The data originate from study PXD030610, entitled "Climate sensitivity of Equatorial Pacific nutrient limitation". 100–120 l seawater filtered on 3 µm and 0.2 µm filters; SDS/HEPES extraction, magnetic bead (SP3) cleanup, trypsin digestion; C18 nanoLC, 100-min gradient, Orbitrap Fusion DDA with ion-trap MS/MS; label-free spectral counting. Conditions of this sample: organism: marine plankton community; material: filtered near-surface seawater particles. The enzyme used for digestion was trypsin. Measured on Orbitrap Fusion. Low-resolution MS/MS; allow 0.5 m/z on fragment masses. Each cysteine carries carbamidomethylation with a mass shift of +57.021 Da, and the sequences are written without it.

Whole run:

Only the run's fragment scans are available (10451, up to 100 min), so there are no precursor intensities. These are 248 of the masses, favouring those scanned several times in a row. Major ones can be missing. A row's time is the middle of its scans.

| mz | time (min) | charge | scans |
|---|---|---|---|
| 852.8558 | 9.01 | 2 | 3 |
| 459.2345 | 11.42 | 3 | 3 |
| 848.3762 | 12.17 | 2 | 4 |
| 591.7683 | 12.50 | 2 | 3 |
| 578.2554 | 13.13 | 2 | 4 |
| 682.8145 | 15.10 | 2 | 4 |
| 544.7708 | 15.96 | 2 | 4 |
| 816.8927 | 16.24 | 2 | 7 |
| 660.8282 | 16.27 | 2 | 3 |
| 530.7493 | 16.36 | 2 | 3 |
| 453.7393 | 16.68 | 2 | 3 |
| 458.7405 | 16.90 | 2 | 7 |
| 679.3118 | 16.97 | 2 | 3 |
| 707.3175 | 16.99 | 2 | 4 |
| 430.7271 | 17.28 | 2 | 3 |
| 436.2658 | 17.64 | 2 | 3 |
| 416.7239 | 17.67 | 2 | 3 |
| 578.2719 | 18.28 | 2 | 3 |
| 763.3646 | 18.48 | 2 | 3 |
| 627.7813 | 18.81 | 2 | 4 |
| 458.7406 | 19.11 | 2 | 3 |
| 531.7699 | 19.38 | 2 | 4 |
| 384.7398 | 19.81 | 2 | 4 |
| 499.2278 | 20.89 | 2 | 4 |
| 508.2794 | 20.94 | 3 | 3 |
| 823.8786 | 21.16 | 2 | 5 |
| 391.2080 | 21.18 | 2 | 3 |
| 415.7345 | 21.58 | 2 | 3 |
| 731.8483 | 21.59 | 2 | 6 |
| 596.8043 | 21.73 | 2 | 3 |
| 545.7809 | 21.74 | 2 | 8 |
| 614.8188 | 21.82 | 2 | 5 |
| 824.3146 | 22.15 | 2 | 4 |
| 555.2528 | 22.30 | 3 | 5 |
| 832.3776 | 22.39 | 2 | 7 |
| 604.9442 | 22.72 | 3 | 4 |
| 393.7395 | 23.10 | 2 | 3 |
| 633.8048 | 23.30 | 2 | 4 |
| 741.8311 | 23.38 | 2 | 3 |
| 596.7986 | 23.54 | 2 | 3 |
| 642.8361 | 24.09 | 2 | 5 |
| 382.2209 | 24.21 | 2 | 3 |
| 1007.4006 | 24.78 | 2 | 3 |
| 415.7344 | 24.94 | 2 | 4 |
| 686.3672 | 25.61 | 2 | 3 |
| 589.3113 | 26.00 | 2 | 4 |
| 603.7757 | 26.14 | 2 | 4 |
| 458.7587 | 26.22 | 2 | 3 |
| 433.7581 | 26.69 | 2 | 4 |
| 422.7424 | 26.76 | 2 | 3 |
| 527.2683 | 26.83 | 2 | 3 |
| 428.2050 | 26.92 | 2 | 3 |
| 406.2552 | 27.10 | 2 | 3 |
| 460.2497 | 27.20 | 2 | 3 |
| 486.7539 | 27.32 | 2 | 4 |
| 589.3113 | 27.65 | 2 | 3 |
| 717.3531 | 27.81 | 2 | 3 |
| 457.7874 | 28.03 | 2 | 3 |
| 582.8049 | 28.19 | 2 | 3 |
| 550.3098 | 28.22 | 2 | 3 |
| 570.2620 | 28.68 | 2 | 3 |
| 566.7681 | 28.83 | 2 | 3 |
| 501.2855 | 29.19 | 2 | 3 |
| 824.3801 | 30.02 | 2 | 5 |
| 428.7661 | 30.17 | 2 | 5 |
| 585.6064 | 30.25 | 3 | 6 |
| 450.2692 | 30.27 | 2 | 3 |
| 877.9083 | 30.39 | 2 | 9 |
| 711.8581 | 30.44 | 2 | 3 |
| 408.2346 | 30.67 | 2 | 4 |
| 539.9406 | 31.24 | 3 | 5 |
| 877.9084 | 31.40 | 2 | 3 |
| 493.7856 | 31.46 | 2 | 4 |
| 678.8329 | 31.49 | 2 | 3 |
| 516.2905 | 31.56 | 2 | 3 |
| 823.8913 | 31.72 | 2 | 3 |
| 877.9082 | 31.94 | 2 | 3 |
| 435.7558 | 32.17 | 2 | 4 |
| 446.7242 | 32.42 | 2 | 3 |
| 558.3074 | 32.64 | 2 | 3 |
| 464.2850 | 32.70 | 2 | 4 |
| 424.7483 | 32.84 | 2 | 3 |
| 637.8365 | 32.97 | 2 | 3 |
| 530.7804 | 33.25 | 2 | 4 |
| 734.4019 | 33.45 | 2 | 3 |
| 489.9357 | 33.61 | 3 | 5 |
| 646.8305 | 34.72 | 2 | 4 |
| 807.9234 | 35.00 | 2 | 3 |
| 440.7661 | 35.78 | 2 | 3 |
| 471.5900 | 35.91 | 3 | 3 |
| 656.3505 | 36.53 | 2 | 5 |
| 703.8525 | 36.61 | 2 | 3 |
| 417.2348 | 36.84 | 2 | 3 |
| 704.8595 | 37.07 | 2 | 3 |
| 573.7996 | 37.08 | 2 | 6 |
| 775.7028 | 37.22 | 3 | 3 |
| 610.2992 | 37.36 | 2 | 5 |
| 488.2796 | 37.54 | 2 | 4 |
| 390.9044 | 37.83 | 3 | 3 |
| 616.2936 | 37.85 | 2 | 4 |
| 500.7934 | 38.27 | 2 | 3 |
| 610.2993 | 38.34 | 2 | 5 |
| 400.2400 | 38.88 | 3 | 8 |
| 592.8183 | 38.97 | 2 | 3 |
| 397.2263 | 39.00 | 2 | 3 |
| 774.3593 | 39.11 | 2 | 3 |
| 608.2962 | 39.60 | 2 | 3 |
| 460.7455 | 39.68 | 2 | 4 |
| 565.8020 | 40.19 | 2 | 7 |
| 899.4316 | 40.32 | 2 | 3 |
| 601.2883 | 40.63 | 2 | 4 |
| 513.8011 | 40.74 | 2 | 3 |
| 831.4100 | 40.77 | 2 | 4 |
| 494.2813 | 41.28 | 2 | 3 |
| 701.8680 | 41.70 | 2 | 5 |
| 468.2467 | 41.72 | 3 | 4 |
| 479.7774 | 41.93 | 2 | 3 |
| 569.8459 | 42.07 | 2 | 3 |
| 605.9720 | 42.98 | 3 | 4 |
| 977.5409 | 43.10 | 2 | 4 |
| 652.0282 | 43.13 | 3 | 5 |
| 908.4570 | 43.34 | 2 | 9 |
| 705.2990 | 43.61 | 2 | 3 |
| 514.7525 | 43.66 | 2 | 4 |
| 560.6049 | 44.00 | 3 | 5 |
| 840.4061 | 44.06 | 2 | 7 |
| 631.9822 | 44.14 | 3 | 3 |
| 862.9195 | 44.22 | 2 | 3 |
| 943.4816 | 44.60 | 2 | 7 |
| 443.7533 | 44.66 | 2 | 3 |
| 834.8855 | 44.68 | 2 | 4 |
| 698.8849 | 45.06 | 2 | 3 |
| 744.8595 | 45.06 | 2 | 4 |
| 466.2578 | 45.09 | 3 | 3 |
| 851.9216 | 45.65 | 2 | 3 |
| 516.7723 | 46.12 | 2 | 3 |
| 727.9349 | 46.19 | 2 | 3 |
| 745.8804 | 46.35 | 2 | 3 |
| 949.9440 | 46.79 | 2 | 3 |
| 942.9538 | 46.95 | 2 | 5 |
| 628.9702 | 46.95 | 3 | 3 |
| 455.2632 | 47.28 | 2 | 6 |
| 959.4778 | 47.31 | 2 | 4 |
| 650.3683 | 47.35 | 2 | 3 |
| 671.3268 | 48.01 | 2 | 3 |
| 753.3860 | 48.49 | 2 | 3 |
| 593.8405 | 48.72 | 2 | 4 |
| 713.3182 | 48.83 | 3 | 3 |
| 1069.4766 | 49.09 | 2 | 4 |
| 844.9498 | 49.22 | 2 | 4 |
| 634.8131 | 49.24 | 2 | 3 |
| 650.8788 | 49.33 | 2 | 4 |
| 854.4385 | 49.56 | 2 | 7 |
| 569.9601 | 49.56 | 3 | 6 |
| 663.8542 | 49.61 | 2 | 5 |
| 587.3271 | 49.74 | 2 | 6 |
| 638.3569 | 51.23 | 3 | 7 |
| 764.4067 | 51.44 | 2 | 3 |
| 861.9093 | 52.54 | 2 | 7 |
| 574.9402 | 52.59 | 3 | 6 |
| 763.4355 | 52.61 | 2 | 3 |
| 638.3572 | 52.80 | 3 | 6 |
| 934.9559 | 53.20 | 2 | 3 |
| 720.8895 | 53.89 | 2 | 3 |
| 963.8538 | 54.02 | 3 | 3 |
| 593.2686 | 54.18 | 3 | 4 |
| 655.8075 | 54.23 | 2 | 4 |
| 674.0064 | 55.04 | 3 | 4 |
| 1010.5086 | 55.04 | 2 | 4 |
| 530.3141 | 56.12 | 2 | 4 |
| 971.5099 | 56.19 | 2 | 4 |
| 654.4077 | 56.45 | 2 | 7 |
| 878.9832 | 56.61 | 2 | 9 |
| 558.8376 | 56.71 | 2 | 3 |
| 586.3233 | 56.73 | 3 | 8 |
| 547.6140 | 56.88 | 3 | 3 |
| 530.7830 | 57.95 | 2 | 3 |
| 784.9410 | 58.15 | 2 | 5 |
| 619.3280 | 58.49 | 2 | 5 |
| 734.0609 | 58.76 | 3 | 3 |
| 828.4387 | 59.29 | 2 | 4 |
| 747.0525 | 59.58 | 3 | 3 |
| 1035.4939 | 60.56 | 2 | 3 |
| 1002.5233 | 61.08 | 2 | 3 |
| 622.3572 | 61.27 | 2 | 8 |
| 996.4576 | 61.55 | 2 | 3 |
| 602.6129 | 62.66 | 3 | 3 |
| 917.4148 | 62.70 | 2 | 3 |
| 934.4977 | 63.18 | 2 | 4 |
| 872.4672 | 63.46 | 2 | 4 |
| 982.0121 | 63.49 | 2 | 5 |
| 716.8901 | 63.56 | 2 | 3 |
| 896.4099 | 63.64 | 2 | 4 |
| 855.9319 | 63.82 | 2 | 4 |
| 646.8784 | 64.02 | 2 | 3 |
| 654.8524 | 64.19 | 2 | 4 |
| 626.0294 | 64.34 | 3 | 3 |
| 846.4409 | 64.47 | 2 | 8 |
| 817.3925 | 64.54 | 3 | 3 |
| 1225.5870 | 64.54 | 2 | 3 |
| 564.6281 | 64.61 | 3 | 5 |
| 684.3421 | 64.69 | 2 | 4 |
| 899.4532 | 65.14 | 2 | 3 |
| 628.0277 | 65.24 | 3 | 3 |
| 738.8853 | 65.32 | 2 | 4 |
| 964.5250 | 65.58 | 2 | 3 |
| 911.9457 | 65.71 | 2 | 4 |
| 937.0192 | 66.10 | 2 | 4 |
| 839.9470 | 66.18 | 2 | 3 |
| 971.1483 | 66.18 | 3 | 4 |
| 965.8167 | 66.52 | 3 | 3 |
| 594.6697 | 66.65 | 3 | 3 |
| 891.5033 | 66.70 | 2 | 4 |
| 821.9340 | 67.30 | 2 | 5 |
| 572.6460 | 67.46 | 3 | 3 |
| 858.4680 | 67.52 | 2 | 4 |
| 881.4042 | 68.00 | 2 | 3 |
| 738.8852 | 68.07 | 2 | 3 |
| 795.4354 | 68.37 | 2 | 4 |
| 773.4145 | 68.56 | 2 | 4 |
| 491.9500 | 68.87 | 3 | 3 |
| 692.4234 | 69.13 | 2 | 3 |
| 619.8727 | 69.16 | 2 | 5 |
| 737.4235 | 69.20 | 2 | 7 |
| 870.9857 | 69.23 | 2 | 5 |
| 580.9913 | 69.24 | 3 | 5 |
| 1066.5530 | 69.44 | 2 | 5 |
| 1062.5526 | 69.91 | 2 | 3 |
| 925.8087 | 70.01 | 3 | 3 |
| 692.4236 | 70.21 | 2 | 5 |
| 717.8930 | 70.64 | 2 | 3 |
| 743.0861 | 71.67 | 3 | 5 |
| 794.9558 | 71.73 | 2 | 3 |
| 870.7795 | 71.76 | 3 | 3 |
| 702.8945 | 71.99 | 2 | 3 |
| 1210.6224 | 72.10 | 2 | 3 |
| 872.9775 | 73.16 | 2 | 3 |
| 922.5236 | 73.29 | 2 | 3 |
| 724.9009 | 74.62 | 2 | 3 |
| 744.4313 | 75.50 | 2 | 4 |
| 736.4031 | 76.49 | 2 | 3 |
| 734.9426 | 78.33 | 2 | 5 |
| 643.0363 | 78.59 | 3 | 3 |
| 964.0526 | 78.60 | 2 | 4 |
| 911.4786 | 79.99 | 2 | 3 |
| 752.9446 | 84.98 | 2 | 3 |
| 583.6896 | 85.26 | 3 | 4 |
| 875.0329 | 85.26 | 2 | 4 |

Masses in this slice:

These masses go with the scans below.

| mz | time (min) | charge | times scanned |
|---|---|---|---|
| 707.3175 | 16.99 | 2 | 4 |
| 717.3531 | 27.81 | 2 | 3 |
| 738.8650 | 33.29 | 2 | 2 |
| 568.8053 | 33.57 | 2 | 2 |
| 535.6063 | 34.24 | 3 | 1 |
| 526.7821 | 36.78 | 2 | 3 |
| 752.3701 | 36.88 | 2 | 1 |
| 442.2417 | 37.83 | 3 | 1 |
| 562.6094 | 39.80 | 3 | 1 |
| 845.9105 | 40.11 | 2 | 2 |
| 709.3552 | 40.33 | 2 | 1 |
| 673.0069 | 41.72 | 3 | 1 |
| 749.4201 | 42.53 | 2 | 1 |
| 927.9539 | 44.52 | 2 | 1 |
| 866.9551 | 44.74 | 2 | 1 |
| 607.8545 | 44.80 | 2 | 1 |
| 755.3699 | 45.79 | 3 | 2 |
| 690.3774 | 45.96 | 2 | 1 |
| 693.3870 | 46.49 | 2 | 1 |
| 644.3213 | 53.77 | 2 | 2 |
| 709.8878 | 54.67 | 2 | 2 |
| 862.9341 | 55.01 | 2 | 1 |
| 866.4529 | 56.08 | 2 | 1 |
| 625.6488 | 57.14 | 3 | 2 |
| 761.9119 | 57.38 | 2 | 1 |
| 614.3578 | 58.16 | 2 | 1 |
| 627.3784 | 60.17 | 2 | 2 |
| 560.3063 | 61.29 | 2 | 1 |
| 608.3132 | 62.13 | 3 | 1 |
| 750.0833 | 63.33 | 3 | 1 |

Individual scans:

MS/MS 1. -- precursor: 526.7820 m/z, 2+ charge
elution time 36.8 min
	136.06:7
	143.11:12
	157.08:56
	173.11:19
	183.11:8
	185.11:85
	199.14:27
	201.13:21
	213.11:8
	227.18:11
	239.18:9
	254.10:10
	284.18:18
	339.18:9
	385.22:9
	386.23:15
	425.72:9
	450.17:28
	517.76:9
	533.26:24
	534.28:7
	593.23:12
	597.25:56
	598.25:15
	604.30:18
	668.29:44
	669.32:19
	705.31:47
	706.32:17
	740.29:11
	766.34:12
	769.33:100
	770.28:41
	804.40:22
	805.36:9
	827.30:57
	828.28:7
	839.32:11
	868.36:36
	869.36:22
What each peak is: 450.17 is y4 | 597.25 is y5 | 668.29 is y6 | 769.33 is y7 | 868.36 is y8 | 185.11 is b2 | 284.18 is b3 | 385.22 is b4 | 157.08 is a2 | 517.76 is prec-H2O++ | 598.25 is y5 isotope | 669.32 is y6 isotope | 770.28 is y7 isotope | 869.36 is y8 isotope
Top hit: ALVTAFGAM(+15.99)R
Match confidence: confident, 99%

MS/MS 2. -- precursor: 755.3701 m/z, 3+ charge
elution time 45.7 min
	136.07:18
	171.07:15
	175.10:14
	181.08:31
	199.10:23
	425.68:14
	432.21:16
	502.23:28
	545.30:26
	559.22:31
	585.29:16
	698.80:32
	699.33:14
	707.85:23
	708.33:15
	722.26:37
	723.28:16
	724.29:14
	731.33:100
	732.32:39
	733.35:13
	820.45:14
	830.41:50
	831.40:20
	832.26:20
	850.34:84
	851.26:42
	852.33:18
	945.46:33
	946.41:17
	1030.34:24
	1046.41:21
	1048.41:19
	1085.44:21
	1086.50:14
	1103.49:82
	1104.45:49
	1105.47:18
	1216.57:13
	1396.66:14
What each peak is: 175.10 is y1 | 432.21 is y3 | 545.30 is y4 | 731.33 is y6 | 830.41 is y7 | 945.46 is y8 | 1046.41 is y9 | 1103.49 is y10 | 1216.57 is y11 | 707.85 is y13++ | 502.23 is b5 | 559.22 is b6 | 722.26 is b7 | 850.34 is b8 | 425.68 is b8++ | 1048.41 is b10 | 1085.44 is y10-H2O | 1396.66 is y13-H2O | 698.80 is y13-H2O++ | 1030.34 is b10-H2O | 136.07 is immonium Y | 723.28 is b7 isotope | 732.32 is y6 isotope | 831.40 is y7 isotope | 851.26 is b8 isotope | 946.41 is y8 isotope | 1086.50 is y10-H2O isotope | 1104.45 is y10 isotope
Top hit: M(+15.99)PSAVGYQPTLGTDVGELQER
Match confidence: confident, 99%

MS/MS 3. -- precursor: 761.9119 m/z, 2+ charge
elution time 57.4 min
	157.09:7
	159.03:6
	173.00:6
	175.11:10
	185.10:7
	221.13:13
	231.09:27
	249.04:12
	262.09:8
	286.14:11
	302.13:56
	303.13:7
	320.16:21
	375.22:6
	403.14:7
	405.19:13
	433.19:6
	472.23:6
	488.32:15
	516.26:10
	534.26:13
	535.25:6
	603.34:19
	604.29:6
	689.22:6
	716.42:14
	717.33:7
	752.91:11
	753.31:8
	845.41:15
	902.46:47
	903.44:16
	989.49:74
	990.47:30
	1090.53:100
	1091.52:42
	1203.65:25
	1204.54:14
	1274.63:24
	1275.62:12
What each peak is: 175.11 is y1 | 262.09 is y2 | 375.22 is y3 | 488.32 is y4 | 603.34 is y5 | 716.42 is y6 | 845.41 is y7 | 902.46 is y8 | 989.49 is y9 | 1090.53 is y10 | 1203.65 is y11 | 1274.63 is y12 | 249.04 is b2 | 320.16 is b3 | 433.19 is b4 | 534.26 is b5 | 157.09 is y1-H2O | 231.09 is b2-H2O | 302.13 is b3-H2O | 516.26 is b5-H2O | 221.13 is a2 | 405.19 is a4 | 752.91 is prec-H2O++ | 717.33 is y6 isotope | 903.44 is y8 isotope | 990.47 is y9 isotope | 1091.52 is y10 isotope | 1204.54 is y11 isotope | 1275.62 is y12 isotope
Top hit: FTALTSGEIDILSR
Match confidence: confident, 99%

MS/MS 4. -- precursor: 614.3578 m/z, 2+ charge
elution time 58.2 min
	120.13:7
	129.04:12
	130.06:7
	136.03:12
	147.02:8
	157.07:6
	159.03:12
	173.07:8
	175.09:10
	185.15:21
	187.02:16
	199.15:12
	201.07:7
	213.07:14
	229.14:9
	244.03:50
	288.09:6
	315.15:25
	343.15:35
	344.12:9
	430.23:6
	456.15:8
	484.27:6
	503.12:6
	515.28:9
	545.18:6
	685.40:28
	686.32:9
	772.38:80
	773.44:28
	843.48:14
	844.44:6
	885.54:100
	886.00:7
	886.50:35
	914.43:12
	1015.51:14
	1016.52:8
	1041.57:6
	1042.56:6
What each peak is: 175.09 is y1 | 288.09 is y2 | 515.28 is y4 | 685.40 is y6 | 772.38 is y7 | 885.54 is y8 | 1041.57 is y10 | 187.02 is b2 | 244.03 is b3 | 343.15 is b4 | 456.15 is b5 | 157.07 is y1-H2O | 159.03 is a2 | 315.15 is a4 | 686.32 is y6 isotope | 773.44 is y7 isotope
Top hit: DAGVISGLNILR
Match confidence: confident, 99%

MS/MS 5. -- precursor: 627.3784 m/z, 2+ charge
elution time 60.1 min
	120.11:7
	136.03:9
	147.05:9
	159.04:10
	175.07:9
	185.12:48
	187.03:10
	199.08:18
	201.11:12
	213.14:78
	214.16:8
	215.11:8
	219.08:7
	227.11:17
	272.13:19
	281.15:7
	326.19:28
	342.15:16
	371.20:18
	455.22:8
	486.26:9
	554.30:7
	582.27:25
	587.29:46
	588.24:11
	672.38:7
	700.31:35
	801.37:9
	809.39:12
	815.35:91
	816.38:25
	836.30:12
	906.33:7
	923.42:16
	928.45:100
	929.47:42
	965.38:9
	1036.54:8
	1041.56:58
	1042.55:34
What each peak is: 175.07 is y1 | 272.13 is y2 | 371.20 is y3 | 486.26 is y4 | 587.29 is y5 | 700.31 is y6 | 815.35 is y7 | 928.45 is y8 | 1041.56 is y9 | 213.14 is b2 | 326.19 is b3 | 554.30 is b5 | 185.12 is a2 | 588.24 is y5 isotope | 816.38 is y7 isotope | 929.47 is y8 isotope | 1042.55 is y9 isotope
Top hit: VLILDITDVPR
Match confidence: confident, 99%

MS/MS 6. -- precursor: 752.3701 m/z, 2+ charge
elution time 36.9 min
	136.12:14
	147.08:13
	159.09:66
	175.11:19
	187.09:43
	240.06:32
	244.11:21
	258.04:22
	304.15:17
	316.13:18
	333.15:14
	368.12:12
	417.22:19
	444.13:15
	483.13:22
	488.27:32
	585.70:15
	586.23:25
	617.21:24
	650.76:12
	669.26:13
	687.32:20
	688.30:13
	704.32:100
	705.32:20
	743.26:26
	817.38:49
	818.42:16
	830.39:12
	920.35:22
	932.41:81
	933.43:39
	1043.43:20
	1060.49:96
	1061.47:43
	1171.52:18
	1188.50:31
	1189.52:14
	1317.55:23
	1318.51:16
What each peak is: 175.11 is y1 | 304.15 is y2 | 417.22 is y3 | 488.27 is y4 | 617.21 is y5 | 704.32 is y6 | 817.38 is y7 | 932.41 is y8 | 1060.49 is y9 | 1188.50 is y10 | 1317.55 is y11 | 187.09 is b2 | 316.13 is b3 | 444.13 is b4 | 1043.43 is y9-NH3 | 1171.52 is y10-NH3 | 669.26 is b6-H2O | 159.09 is a2 | 687.32 is b6 or y6-NH3 | 743.26 is prec-H2O++ | 705.32 is y6 isotope | 818.42 is y7 isotope | 933.43 is y8 isotope | 1061.47 is y9 isotope | 1189.52 is y10 isotope | 1318.51 is y11 isotope
Top hit: SVEQQDLSEAIER
Match confidence: confident, 99%

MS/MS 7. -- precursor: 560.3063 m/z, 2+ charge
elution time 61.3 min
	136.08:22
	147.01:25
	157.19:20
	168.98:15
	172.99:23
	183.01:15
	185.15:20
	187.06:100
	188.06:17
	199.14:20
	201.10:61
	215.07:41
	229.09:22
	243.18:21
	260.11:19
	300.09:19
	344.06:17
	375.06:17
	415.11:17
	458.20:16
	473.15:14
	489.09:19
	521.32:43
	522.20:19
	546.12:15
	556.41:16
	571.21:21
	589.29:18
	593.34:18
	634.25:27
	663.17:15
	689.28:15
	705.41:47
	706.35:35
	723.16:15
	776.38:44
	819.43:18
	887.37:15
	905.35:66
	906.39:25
What each peak is: -
Top hit: none found

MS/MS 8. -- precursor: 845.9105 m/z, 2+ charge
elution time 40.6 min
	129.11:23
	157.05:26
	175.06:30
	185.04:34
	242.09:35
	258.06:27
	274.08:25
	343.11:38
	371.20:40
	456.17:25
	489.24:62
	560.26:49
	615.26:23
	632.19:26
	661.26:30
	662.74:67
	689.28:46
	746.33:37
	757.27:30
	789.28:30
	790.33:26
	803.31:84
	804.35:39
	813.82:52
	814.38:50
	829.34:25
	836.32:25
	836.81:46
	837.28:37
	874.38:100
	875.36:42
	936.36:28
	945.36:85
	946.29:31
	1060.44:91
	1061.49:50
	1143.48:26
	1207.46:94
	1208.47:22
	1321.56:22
What each peak is: 175.06 is y1 | 274.08 is y2 | 489.24 is y5 | 560.26 is y6 | 689.28 is y7 | 803.31 is y8 | 874.38 is y9 | 945.36 is y10 | 1060.44 is y11 | 1207.46 is y12 | 661.26 is y13++ | 789.28 is y16++ | 185.04 is b2 | 242.09 is b3 | 371.20 is b4 | 746.33 is b7 | 343.11 is a4 | 456.17 is a5 | 157.05 is a2 or y1-H2O | 836.81 is prec-H2O++ | 804.35 is y8 isotope | 875.36 is y9 isotope | 946.29 is y10 isotope | 1061.49 is y11 isotope | 1208.47 is y12 isotope
Top hit: LAGELM(+15.99)DAANEAGSAVR
Match confidence: confident, 99%

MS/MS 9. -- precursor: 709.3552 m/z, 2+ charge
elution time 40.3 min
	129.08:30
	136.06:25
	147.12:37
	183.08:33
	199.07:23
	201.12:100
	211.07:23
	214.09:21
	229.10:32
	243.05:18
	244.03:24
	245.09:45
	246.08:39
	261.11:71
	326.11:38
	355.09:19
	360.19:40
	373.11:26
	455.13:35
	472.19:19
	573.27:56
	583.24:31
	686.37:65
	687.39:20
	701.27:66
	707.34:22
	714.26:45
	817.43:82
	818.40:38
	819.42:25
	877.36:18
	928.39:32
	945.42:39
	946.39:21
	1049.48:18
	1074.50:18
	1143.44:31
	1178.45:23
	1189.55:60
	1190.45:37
What each peak is: 147.12 is y1 | 261.11 is y2 | 360.19 is y3 | 573.27 is y5 | 686.37 is y6 | 817.43 is y7 | 945.42 is y8 | 1074.50 is y9 | 1189.55 is y10 | 229.10 is b2 | 129.08 is y1-H2O | 243.05 is y2-H2O | 244.03 is y2-NH3 | 211.07 is b2-H2O | 326.11 is b3-H2O | 455.13 is b4-H2O | 583.24 is b5-H2O | 714.26 is b6-H2O | 201.12 is a2 | 701.27 is prec-NH3++ | 687.39 is y6 isotope | 818.40 is y7 isotope | 946.39 is y8 isotope | 1190.45 is y10 isotope
Top hit: EVDEQMLNVVNK
Match confidence: confident, 99%

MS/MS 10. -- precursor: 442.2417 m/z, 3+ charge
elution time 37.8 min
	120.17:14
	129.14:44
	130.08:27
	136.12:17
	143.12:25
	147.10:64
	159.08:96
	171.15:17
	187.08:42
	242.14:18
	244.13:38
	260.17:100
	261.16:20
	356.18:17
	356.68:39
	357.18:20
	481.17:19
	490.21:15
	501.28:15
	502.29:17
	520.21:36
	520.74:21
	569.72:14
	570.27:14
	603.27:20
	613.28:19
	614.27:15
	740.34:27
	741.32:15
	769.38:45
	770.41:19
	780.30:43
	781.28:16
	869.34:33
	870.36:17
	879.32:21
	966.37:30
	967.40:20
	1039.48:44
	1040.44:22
What each peak is: 147.10 is y1 | 260.17 is y2 | 490.21 is y4 | 603.27 is y5 | 740.34 is y6 | 869.34 is y7 | 1039.48 is y9 | 520.21 is y9++ | 570.27 is y10++ | 613.28 is y11++ | 187.08 is b2 | 129.14 is y1-H2O | 242.14 is y2-H2O | 357.18 is y3-H2O | 159.08 is a2 | 741.32 is y6 isotope | 870.36 is y7 isotope | 1040.44 is y9 isotope
Top hit: VSVGIEHIDDIK
Match confidence: leaning, 75%
Alternative assignments: VSVGLEHIDDIK, doubtful, 25%
Leucine and isoleucine cannot be told apart here.

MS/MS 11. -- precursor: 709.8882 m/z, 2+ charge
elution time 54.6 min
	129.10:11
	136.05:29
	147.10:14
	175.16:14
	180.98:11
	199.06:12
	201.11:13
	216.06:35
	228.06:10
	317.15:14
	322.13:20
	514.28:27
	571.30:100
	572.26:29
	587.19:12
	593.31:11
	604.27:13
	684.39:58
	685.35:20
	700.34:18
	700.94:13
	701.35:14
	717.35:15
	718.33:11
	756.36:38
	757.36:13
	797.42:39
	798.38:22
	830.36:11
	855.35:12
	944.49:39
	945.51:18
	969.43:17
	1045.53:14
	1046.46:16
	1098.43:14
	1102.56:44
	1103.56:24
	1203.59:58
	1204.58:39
What each peak is: 175.16 is y1 | 514.28 is y4 | 571.30 is y5 | 684.39 is y6 | 797.42 is y7 | 944.49 is y8 | 1045.53 is y9 | 1102.56 is y10 | 1203.59 is y11 | 216.06 is b2 | 317.15 is b3 | 593.31 is y11-H2O++ | 199.06 is b2-NH3 | 604.27 is b6-H2O | 717.35 is b7-H2O | 830.36 is b8-H2O | 1098.43 is b11-NH3 | 700.94 is prec-H2O++ | 572.26 is y5 isotope | 685.35 is y6 isotope | 798.38 is y7 isotope | 945.51 is y8 isotope | 1103.56 is y10 isotope | 1204.58 is y11 isotope
Top hit: SQTGTFLIGPLER
Match confidence: confident, 99%

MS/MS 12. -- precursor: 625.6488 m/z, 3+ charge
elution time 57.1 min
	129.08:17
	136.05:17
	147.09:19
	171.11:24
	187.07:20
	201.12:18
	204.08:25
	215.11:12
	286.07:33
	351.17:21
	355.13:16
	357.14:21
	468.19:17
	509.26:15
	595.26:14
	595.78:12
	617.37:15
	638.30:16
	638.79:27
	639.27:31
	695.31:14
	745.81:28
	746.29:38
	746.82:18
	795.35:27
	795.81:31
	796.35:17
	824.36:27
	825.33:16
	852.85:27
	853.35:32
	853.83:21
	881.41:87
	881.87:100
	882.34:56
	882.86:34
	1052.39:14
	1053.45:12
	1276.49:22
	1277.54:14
What each peak is: -
Top hit: none found

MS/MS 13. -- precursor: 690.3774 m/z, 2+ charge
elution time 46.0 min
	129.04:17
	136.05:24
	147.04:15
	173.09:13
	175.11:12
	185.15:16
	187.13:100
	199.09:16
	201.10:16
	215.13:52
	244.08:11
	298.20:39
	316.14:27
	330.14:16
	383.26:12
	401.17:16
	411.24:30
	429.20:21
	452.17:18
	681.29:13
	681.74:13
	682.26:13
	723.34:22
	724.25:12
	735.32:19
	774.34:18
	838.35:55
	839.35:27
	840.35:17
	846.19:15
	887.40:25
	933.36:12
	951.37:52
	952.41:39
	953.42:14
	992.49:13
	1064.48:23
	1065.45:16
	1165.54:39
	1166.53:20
What each peak is: 147.04 is y1 | 452.17 is y4 | 723.34 is y7 | 838.35 is y8 | 951.37 is y9 | 1064.48 is y10 | 1165.54 is y11 | 215.13 is b2 | 316.14 is b3 | 429.20 is b4 | 129.04 is y1-H2O | 933.36 is y9-H2O | 298.20 is b3-H2O | 411.24 is b4-H2O | 187.13 is a2 | 401.17 is a4 | 681.29 is prec-H2O++ | 724.25 is y7 isotope | 839.35 is y8 isotope | 952.41 is y9 isotope | 1065.45 is y10 isotope | 1166.53 is y11 isotope
Top hit: TLTLLDTGIGM(+15.99)TK
Match confidence: tentative, 50%
Alternative assignments: TLTIIDTGIGM(+15.99)TK, tentative, 50%
Leucine and isoleucine cannot be told apart here.

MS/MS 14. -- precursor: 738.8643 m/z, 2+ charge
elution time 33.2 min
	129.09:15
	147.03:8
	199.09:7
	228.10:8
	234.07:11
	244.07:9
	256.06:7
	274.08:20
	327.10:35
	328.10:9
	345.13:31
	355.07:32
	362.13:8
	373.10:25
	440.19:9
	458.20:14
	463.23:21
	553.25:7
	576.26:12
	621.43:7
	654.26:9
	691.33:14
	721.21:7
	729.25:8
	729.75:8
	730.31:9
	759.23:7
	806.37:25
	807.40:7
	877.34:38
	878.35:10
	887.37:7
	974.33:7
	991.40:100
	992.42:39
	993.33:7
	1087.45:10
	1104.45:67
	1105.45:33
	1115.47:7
What each peak is: 147.03 is y1 | 234.07 is y2 | 362.13 is y3 | 463.23 is y4 | 576.26 is y5 | 691.33 is y6 | 806.37 is y7 | 877.34 is y8 | 991.40 is y9 | 1104.45 is y10 | 553.25 is y10++ | 274.08 is b3 | 373.10 is b4 | 1115.47 is b11 | 129.09 is y1-H2O | 974.33 is y9-NH3 | 199.09 is b2-H2O | 256.06 is b3-H2O | 355.07 is b4-H2O | 654.26 is b7-NH3 | 458.20 is a5 | 345.13 is a4 or y3-NH3 | 1087.45 is y10-NH3 or a11 | 729.75 is prec-H2O++ | 807.40 is y7 isotope | 878.35 is y8 isotope | 992.42 is y9 isotope | 1105.45 is y10 isotope
Top hit: ESGVINADDLTQSK
Match confidence: confident, 99%

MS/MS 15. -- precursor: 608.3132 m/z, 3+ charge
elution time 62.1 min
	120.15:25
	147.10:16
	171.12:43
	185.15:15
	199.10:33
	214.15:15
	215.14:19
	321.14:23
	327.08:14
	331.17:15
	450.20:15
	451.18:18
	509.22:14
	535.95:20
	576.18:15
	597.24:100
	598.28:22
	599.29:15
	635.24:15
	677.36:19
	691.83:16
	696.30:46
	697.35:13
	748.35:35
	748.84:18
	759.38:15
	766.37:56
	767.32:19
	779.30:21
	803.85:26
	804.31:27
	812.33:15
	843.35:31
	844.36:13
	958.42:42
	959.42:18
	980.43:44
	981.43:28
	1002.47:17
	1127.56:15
What each peak is: 147.10 is y1 | 321.14 is y3 | 450.20 is y4 | 597.24 is y5 | 696.30 is y6 | 843.35 is y7 | 958.42 is y8 | 509.22 is b5 | 766.37 is b8 | 980.43 is b10 | 1127.56 is b11 | 677.36 is b7-H2O | 748.35 is b8-H2O | 120.15 is immonium F | 598.28 is y5 isotope | 697.35 is y6 isotope | 767.32 is b8 isotope | 844.36 is y7 isotope | 959.42 is y8 isotope | 981.43 is b10 isotope
Top hit: VPTPNVSAVDFVFESSK
Match confidence: confident, 99%

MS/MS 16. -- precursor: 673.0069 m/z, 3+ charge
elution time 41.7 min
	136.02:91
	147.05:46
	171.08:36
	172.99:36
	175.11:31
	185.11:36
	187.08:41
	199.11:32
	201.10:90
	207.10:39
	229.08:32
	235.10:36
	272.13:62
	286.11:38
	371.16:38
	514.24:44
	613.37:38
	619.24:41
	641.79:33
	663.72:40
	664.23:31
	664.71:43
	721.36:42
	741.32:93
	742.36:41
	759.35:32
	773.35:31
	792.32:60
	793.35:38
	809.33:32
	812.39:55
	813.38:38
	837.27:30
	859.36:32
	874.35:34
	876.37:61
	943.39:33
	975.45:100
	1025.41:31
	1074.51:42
What each peak is: 175.11 is y1 | 272.13 is y2 | 514.24 is y5 | 613.37 is y6 | 741.32 is y8 | 812.39 is y9 | 975.45 is y10 | 1074.51 is y11 | 943.39 is b9 | 136.02 is immonium Y | 742.36 is y8 isotope
Top hit: IEDELGSQAVYAGAVGQGPR
Match confidence: fairly confident, 90%

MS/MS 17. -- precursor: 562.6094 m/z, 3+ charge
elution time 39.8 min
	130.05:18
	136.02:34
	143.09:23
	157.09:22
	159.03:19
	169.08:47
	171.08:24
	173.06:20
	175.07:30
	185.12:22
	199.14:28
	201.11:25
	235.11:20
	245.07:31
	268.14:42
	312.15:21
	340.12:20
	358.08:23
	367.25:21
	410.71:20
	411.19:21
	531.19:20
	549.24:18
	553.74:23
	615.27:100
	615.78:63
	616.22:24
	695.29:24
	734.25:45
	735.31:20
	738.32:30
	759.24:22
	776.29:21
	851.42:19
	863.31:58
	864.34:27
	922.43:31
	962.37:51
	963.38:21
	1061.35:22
What each peak is: 175.07 is y1 | 312.15 is y2 | 734.25 is y6 | 863.31 is y7 | 962.37 is y8 | 1061.35 is y9 | 531.19 is y9++ | 615.27 is y11++ | 410.71 is y11+++ | 245.07 is b2 | 358.08 is b3 | 157.09 is y1-H2O | 340.12 is b3-H2O | 553.74 is b11-H2O++ | 136.02 is immonium Y | 735.31 is y6 isotope | 864.34 is y7 isotope | 963.38 is y8 isotope
Top hit: EDIVPAVVEGDSYHR
Match confidence: confident, 99%

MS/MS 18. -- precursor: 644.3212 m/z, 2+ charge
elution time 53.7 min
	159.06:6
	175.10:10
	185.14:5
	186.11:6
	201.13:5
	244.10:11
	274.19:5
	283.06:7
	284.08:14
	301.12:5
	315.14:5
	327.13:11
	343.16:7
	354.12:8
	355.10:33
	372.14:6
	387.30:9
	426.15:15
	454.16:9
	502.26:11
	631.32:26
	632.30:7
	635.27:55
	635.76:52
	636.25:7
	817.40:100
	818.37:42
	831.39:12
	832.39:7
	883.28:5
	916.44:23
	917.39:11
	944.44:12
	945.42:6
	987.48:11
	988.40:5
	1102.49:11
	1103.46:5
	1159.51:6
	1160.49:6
What each peak is: 175.10 is y1 | 274.19 is y2 | 387.30 is y3 | 502.26 is y4 | 631.32 is y5 | 817.40 is y6 | 916.44 is y7 | 987.48 is y8 | 1102.49 is y9 | 1159.51 is y10 | 186.11 is b2 | 301.12 is b3 | 372.14 is b4 | 283.06 is b3-H2O | 284.08 is b3-NH3 | 354.12 is b4-H2O | 355.10 is b4-NH3 | 454.16 is b5-NH3 | 883.28 is b8-H2O | 635.27 is prec-H2O++ | 159.06 is immonium W | 632.30 is y5 isotope | 818.37 is y6 isotope | 917.39 is y7 isotope | 988.40 is y8 isotope | 1103.46 is y9 isotope
Top hit: QGDAVWEDIVR
Match confidence: confident, 99%

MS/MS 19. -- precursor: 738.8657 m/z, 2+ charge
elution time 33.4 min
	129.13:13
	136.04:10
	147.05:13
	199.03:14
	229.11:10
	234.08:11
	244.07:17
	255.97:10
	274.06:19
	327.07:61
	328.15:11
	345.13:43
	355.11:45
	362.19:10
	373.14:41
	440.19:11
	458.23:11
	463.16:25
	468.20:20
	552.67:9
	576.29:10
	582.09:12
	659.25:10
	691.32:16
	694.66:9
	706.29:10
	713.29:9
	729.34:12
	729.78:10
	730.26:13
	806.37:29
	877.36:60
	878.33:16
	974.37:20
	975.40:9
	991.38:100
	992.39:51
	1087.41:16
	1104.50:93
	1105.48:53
The same precursor as scan 14 and at about the same time. The peaks in common include scan 14's y3, y4, y5, y6, y7, y8, y9 and y10.
What each peak is: 147.05 is y1 | 234.08 is y2 | 362.19 is y3 | 463.16 is y4 | 576.29 is y5 | 691.32 is y6 | 806.37 is y7 | 877.36 is y8 | 991.38 is y9 | 1104.50 is y10 | 552.67 is y10++ | 274.06 is b3 | 373.14 is b4 | 129.13 is y1-H2O | 974.37 is y9-NH3 | 199.03 is b2-H2O | 255.97 is b3-H2O | 355.11 is b4-H2O | 468.20 is b5-H2O | 458.23 is a5 | 345.13 is a4 or y3-NH3 | 1087.41 is y10-NH3 or a11 | 729.78 is prec-H2O++ | 878.33 is y8 isotope | 975.40 is y9-NH3 isotope | 992.39 is y9 isotope | 1105.48 is y10 isotope
Top hit: ESGVINADDLTQSK
Match confidence: confident, 99%

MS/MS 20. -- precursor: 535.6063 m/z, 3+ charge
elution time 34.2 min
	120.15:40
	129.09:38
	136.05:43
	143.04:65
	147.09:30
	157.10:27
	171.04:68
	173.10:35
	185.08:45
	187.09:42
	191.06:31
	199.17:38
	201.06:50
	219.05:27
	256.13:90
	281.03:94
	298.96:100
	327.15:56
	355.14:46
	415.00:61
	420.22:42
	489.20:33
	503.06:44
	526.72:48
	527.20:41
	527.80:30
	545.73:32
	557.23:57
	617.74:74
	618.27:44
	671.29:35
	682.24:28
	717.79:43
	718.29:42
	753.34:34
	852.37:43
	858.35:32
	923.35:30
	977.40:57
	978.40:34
What each peak is: 420.22 is y4 | 557.23 is y5 | 977.40 is y9 | 489.20 is y9++ | 545.73 is y10++ | 617.74 is y12++ | 682.24 is y13++ | 717.79 is y14++ | 753.34 is y15++ | 171.04 is b2 | 157.10 is y1-H2O | 143.04 is a2 | 136.05 is immonium Y | 978.40 is y9 isotope
Top hit: VAAEGSIGSYIHTGSR
Match confidence: confident, 99%

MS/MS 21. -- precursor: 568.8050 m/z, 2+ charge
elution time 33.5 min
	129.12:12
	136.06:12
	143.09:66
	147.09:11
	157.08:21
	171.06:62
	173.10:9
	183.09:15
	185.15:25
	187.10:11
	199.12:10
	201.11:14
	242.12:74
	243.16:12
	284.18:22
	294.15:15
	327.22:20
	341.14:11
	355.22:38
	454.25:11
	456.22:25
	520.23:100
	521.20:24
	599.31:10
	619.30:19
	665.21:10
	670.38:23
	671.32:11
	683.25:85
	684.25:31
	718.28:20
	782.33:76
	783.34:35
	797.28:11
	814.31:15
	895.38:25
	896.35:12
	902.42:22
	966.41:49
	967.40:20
What each peak is: 147.09 is y1 | 294.15 is y2 | 520.23 is y4 | 683.25 is y5 | 782.33 is y6 | 895.38 is y7 | 966.41 is y8 | 171.06 is b2 | 242.12 is b3 | 355.22 is b4 | 454.25 is b5 | 129.12 is y1-H2O | 599.31 is b6-H2O | 143.09 is a2 | 327.22 is a4 | 136.06 is immonium Y | 521.20 is y4 isotope | 684.25 is y5 isotope | 783.34 is y6 isotope | 896.35 is y7 isotope | 967.40 is y8 isotope
Top hit: AVALVYPEM(+15.99)K
Match confidence: confident, 99%

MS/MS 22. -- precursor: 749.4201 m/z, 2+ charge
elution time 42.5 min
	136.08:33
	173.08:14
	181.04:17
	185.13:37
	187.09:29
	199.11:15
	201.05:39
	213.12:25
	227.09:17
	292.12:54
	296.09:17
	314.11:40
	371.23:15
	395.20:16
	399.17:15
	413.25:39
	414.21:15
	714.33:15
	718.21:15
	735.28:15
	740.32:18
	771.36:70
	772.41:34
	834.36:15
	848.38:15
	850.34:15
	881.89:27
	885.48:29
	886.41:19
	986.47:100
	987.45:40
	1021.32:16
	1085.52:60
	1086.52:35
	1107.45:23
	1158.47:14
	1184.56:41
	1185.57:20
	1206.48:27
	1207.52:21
What each peak is: 771.36 is y7 | 885.48 is y8 | 986.47 is y9 | 1085.52 is y10 | 1184.56 is y11 | 201.05 is b2 | 314.11 is b3 | 413.25 is b4 | 296.09 is b3-H2O | 395.20 is b4-H2O | 173.08 is a2 | 740.32 is prec-H2O++ | 772.41 is y7 isotope | 886.41 is y8 isotope | 987.45 is y9 isotope | 1086.52 is y10 isotope | 1185.57 is y11 isotope
Top hit: EAIVVTNPELSAVR
Match confidence: fairly confident, 90%

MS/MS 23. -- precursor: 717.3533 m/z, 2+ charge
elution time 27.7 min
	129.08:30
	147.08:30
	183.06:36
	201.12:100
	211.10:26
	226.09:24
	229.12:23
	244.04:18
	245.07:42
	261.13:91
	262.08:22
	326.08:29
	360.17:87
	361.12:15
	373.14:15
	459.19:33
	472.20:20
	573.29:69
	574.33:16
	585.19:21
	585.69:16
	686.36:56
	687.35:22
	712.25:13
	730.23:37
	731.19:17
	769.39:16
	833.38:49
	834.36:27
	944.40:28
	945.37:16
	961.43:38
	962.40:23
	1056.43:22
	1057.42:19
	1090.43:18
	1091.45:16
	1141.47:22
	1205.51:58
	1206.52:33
Compared with scan 9, the neutral mass is about 16.00 Da heavier. The peaks in common include that scan's b2, y1, y2, y3, y5 and y6. Shifted by that mass: that scan's y7 to 833.38, y8 to 961.43, y9 to 1090.43, y10 to 1205.51.
What each peak is: 147.08 is y1 | 261.13 is y2 | 360.17 is y3 | 459.19 is y4 | 573.29 is y5 | 686.36 is y6 | 833.38 is y7 | 961.43 is y8 | 1090.43 is y9 | 1205.51 is y10 | 229.12 is b2 | 129.08 is y1-H2O | 244.04 is y2-NH3 | 944.40 is y8-NH3 | 211.10 is b2-H2O | 326.08 is b3-H2O | 730.23 is b6-H2O | 1056.43 is b9-H2O | 201.12 is a2 | 361.12 is y3 isotope | 574.33 is y5 isotope | 687.35 is y6 isotope | 834.36 is y7 isotope | 945.37 is y8-NH3 isotope | 962.40 is y8 isotope | 1206.52 is y10 isotope
Top hit: EVDEQM(+15.99)LNVVNK
Match confidence: confident, 99%

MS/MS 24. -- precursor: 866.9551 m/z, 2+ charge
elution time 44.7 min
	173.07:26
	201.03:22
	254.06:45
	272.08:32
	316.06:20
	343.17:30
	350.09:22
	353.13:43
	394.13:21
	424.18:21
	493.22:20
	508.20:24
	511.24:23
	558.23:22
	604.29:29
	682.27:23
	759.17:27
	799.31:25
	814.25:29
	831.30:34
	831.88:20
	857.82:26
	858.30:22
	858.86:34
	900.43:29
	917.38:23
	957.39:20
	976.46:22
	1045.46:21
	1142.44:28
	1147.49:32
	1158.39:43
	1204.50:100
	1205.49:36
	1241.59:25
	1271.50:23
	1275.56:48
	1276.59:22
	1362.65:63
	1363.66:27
What each peak is: 604.29 is y6 | 1147.49 is y11 | 1204.50 is y12 | 1275.56 is y13 | 1362.65 is y14 | 682.27 is y14++ | 272.08 is b3 | 957.39 is y9-H2O | 254.06 is b3-H2O | 353.13 is b4-H2O | 511.24 is b6-H2O | 343.17 is a4 | 558.23 is a7 | 857.82 is prec-H2O++ | 858.86 is prec-NH3++ | 1205.49 is y12 isotope | 1276.59 is y13 isotope | 1363.66 is y14 isotope
Top hit: VATVSAGGDEEIGSIISK
Match confidence: fairly confident, 90%

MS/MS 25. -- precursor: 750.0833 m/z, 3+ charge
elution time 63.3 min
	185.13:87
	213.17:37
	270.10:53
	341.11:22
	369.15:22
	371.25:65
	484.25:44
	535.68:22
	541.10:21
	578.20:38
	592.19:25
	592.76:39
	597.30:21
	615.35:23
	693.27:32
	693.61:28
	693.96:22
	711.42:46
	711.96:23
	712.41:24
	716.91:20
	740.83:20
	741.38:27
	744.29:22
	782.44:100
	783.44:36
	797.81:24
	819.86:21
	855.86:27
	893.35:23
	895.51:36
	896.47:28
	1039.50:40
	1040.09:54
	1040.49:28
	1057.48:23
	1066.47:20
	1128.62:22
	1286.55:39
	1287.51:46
What each peak is: 371.25 is y3 | 484.25 is y4 | 597.30 is y5 | 711.42 is y6 | 782.44 is y7 | 895.51 is y8 | 711.96 is y13++ | 819.86 is y15++ | 855.86 is y16++ | 1039.50 is y20++ | 693.61 is y20+++ | 270.10 is b6++ | 535.68 is b11++ | 592.19 is b7-H2O | 744.29 is prec-H2O+++ | 783.44 is y7 isotope
Top hit: VAPGDVATDKDGNIIANLIPVR
Match confidence: tentative, 50%
Alternative assignments: VAPGDVATDKDGNILANLIPVR, tentative, 50%
Leucine and isoleucine cannot be told apart here.

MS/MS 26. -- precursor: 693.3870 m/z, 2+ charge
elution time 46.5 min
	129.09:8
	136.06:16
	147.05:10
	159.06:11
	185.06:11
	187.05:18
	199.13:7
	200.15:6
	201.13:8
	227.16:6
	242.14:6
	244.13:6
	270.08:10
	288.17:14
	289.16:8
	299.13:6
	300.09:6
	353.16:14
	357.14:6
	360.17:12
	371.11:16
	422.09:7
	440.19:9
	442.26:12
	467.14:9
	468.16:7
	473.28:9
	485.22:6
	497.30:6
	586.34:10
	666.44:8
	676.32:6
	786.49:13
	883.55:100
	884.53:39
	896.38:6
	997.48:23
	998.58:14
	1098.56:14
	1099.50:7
What each peak is: 147.05 is y1 | 289.16 is y3 | 360.17 is y4 | 473.28 is y5 | 586.34 is y6 | 786.49 is y8 | 883.55 is y9 | 442.26 is y9++ | 997.48 is y10 | 1098.56 is y11 | 187.05 is b2 | 288.17 is b3 | 129.09 is y1-H2O | 201.13 is y2-NH3 | 270.08 is b3-H2O | 371.11 is b4-H2O | 485.22 is b5-H2O | 896.38 is b9-NH3 | 159.06 is a2 | 884.53 is y9 isotope | 998.58 is y10 isotope | 1099.50 is y11 isotope
Top hit: DATTNPSLILAAAK
Match confidence: confident, 99%

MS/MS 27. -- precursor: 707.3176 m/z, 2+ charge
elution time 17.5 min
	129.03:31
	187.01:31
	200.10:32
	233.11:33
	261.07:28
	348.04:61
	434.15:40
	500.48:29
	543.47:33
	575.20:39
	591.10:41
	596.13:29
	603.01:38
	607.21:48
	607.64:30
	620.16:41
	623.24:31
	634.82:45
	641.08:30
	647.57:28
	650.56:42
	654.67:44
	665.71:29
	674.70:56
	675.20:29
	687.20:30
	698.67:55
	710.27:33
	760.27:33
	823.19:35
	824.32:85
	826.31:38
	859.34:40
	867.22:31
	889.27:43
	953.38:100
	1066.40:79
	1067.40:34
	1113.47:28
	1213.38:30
What each peak is: 434.15 is y4 | 824.32 is y7 | 953.38 is y8 | 1066.40 is y9 | 1213.38 is y10 | 607.21 is y10++ | 348.04 is b3 | 129.03 is y1-H2O | 687.20 is b6-H2O | 1067.40 is y9 isotope
Top hit: LSM(+15.99)LEDQM(+15.99)ASEK
Match confidence: confident, 99%

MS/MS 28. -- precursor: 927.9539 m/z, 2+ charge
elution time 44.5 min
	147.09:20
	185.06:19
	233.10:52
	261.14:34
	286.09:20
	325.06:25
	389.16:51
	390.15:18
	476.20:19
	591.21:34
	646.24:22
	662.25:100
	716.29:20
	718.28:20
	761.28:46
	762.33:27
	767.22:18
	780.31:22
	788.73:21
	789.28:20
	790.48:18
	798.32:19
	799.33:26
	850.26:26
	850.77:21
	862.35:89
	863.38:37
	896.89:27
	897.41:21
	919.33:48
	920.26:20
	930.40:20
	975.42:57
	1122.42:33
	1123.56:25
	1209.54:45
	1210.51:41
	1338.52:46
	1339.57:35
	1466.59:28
What each peak is: 147.09 is y1 | 476.20 is y5 | 591.21 is y6 | 662.25 is y7 | 761.28 is y8 | 862.35 is y9 | 975.42 is y10 | 1122.42 is y11 | 1209.54 is y12 | 1338.52 is y13 | 1466.59 is y14 | 798.32 is y15++ | 261.14 is b2 | 389.16 is b3 | 646.24 is b5 | 716.29 is b6-NH3 | 233.10 is a2 | 919.33 is prec-H2O++ | 390.15 is b3 isotope | 762.33 is y8 isotope | 863.38 is y9 isotope | 1123.56 is y11 isotope | 1210.51 is y12 isotope | 1339.57 is y13 isotope
Top hit: M(+15.99)IQQESFLTVADNSGAK
Match confidence: confident, 99%

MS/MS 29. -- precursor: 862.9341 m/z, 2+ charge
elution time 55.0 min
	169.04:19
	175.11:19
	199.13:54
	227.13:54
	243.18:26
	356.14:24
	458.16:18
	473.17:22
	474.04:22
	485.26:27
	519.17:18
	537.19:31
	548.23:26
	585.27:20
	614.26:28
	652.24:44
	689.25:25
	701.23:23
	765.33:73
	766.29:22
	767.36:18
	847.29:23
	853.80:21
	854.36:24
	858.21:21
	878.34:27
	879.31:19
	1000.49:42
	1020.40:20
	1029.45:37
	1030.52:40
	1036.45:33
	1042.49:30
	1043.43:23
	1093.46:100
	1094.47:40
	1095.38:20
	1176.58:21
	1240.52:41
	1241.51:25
What each peak is: 175.11 is y1 | 537.19 is y4 | 652.24 is y5 | 765.33 is y6 | 878.34 is y7 | 1036.45 is y9 | 1093.46 is y10 | 1240.52 is y11 | 227.13 is b2 | 356.14 is b3 | 485.26 is b4 | 689.25 is b6 | 847.29 is b8 | 614.26 is b5-H2O | 199.13 is a2 | 519.17 is y4-H2O or y9++ | 853.80 is prec-H2O++ | 766.29 is y6 isotope | 879.31 is y7 isotope | 1094.47 is y10 isotope | 1241.51 is y11 isotope
Top hit: LLEEFGGTILDSQM(+15.99)R
Match confidence: confident, 99%

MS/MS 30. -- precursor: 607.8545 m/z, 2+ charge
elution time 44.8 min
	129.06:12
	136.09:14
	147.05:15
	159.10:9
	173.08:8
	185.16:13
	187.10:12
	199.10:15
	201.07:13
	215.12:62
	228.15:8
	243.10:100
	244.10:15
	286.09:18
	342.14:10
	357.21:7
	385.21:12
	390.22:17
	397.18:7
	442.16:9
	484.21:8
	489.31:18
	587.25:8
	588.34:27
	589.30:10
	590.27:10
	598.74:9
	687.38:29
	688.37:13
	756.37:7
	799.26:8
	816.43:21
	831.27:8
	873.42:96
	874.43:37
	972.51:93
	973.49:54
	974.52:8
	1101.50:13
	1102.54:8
What each peak is: 147.05 is y1 | 390.22 is y4 | 489.31 is y5 | 588.34 is y6 | 687.38 is y7 | 816.43 is y8 | 873.42 is y9 | 972.51 is y10 | 1101.50 is y11 | 243.10 is b2 | 342.14 is b3 | 129.06 is y1-H2O | 228.15 is y2-H2O | 799.26 is y8-NH3 | 215.12 is a2 | 598.74 is prec-H2O++ | 589.30 is y6 isotope | 688.37 is y7 isotope | 874.43 is y9 isotope | 973.49 is y10 isotope | 1102.54 is y11 isotope
Top hit: LEVGEVVVGSVK
Match confidence: confident, 99%

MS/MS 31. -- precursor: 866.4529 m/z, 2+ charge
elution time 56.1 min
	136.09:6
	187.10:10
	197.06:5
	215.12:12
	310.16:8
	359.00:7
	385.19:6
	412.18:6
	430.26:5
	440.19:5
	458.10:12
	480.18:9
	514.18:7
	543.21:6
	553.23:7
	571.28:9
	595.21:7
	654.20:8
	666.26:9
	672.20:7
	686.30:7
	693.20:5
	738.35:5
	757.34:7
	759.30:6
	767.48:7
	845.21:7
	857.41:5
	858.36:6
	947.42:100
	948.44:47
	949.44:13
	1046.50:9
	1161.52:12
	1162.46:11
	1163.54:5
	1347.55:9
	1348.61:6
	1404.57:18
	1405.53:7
What each peak is: 480.18 is y4 | 595.21 is y5 | 666.26 is y6 | 947.42 is y9 | 1046.50 is y10 | 1161.52 is y11 | 1347.55 is y13 | 1404.57 is y14 | 759.30 is y15++ | 215.12 is b2 | 385.19 is b4 | 571.28 is b6 | 686.30 is b7 | 197.06 is b2-H2O | 310.16 is b3-H2O | 553.23 is b6-H2O | 187.10 is a2 | 543.21 is a6 | 757.34 is a8 | 857.41 is prec-H2O++ | 948.44 is y9 isotope | 1162.46 is y11 isotope | 1348.61 is y13 isotope | 1405.53 is y14 isotope
Top hit: LTIGGEDVPLAADGTFR
Match confidence: confident, 99%

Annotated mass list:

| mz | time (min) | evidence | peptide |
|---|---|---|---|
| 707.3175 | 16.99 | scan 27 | LSM(+15.99)LEDQM(+15.99)ASEK |
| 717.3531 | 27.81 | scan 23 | EVDEQM(+15.99)LNVVNK |
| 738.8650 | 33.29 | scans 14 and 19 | ESGVINADDLTQSK |
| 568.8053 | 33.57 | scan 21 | AVALVYPEM(+15.99)K |
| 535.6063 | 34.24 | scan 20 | VAAEGSIGSYIHTGSR |
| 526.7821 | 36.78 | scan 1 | ALVTAFGAM(+15.99)R |
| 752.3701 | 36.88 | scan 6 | SVEQQDLSEAIER |
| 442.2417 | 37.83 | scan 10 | VSVGIEHIDDIK (I or L uncertain) |
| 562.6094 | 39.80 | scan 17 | EDIVPAVVEGDSYHR |
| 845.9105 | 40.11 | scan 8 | LAGELM(+15.99)DAANEAGSAVR |
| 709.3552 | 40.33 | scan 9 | EVDEQMLNVVNK |
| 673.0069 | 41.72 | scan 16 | IEDELGSQAVYAGAVGQGPR |
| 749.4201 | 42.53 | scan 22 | EAIVVTNPELSAVR |
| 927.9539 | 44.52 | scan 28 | M(+15.99)IQQESFLTVADNSGAK |
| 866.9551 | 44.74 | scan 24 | VATVSAGGDEEIGSIISK |
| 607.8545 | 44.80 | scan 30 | LEVGEVVVGSVK |
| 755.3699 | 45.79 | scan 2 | M(+15.99)PSAVGYQPTLGTDVGELQER |
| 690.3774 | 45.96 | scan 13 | TLTLLDTGIGM(+15.99)TK (I or L uncertain) |
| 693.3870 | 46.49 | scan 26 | DATTNPSLILAAAK |
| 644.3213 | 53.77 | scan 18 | QGDAVWEDIVR |
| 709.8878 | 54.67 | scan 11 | SQTGTFLIGPLER |
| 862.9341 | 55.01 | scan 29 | LLEEFGGTILDSQM(+15.99)R |
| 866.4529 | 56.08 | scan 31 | LTIGGEDVPLAADGTFR |
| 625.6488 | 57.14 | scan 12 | no label |
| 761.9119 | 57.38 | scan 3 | FTALTSGEIDILSR |
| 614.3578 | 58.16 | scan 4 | DAGVISGLNILR |
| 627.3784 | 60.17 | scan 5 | VLILDITDVPR |
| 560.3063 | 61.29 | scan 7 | no label |
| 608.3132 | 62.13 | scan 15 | VPTPNVSAVDFVFESSK |
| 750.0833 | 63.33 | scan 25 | VAPGDVATDKDGNIIANLIPVR (I or L uncertain) |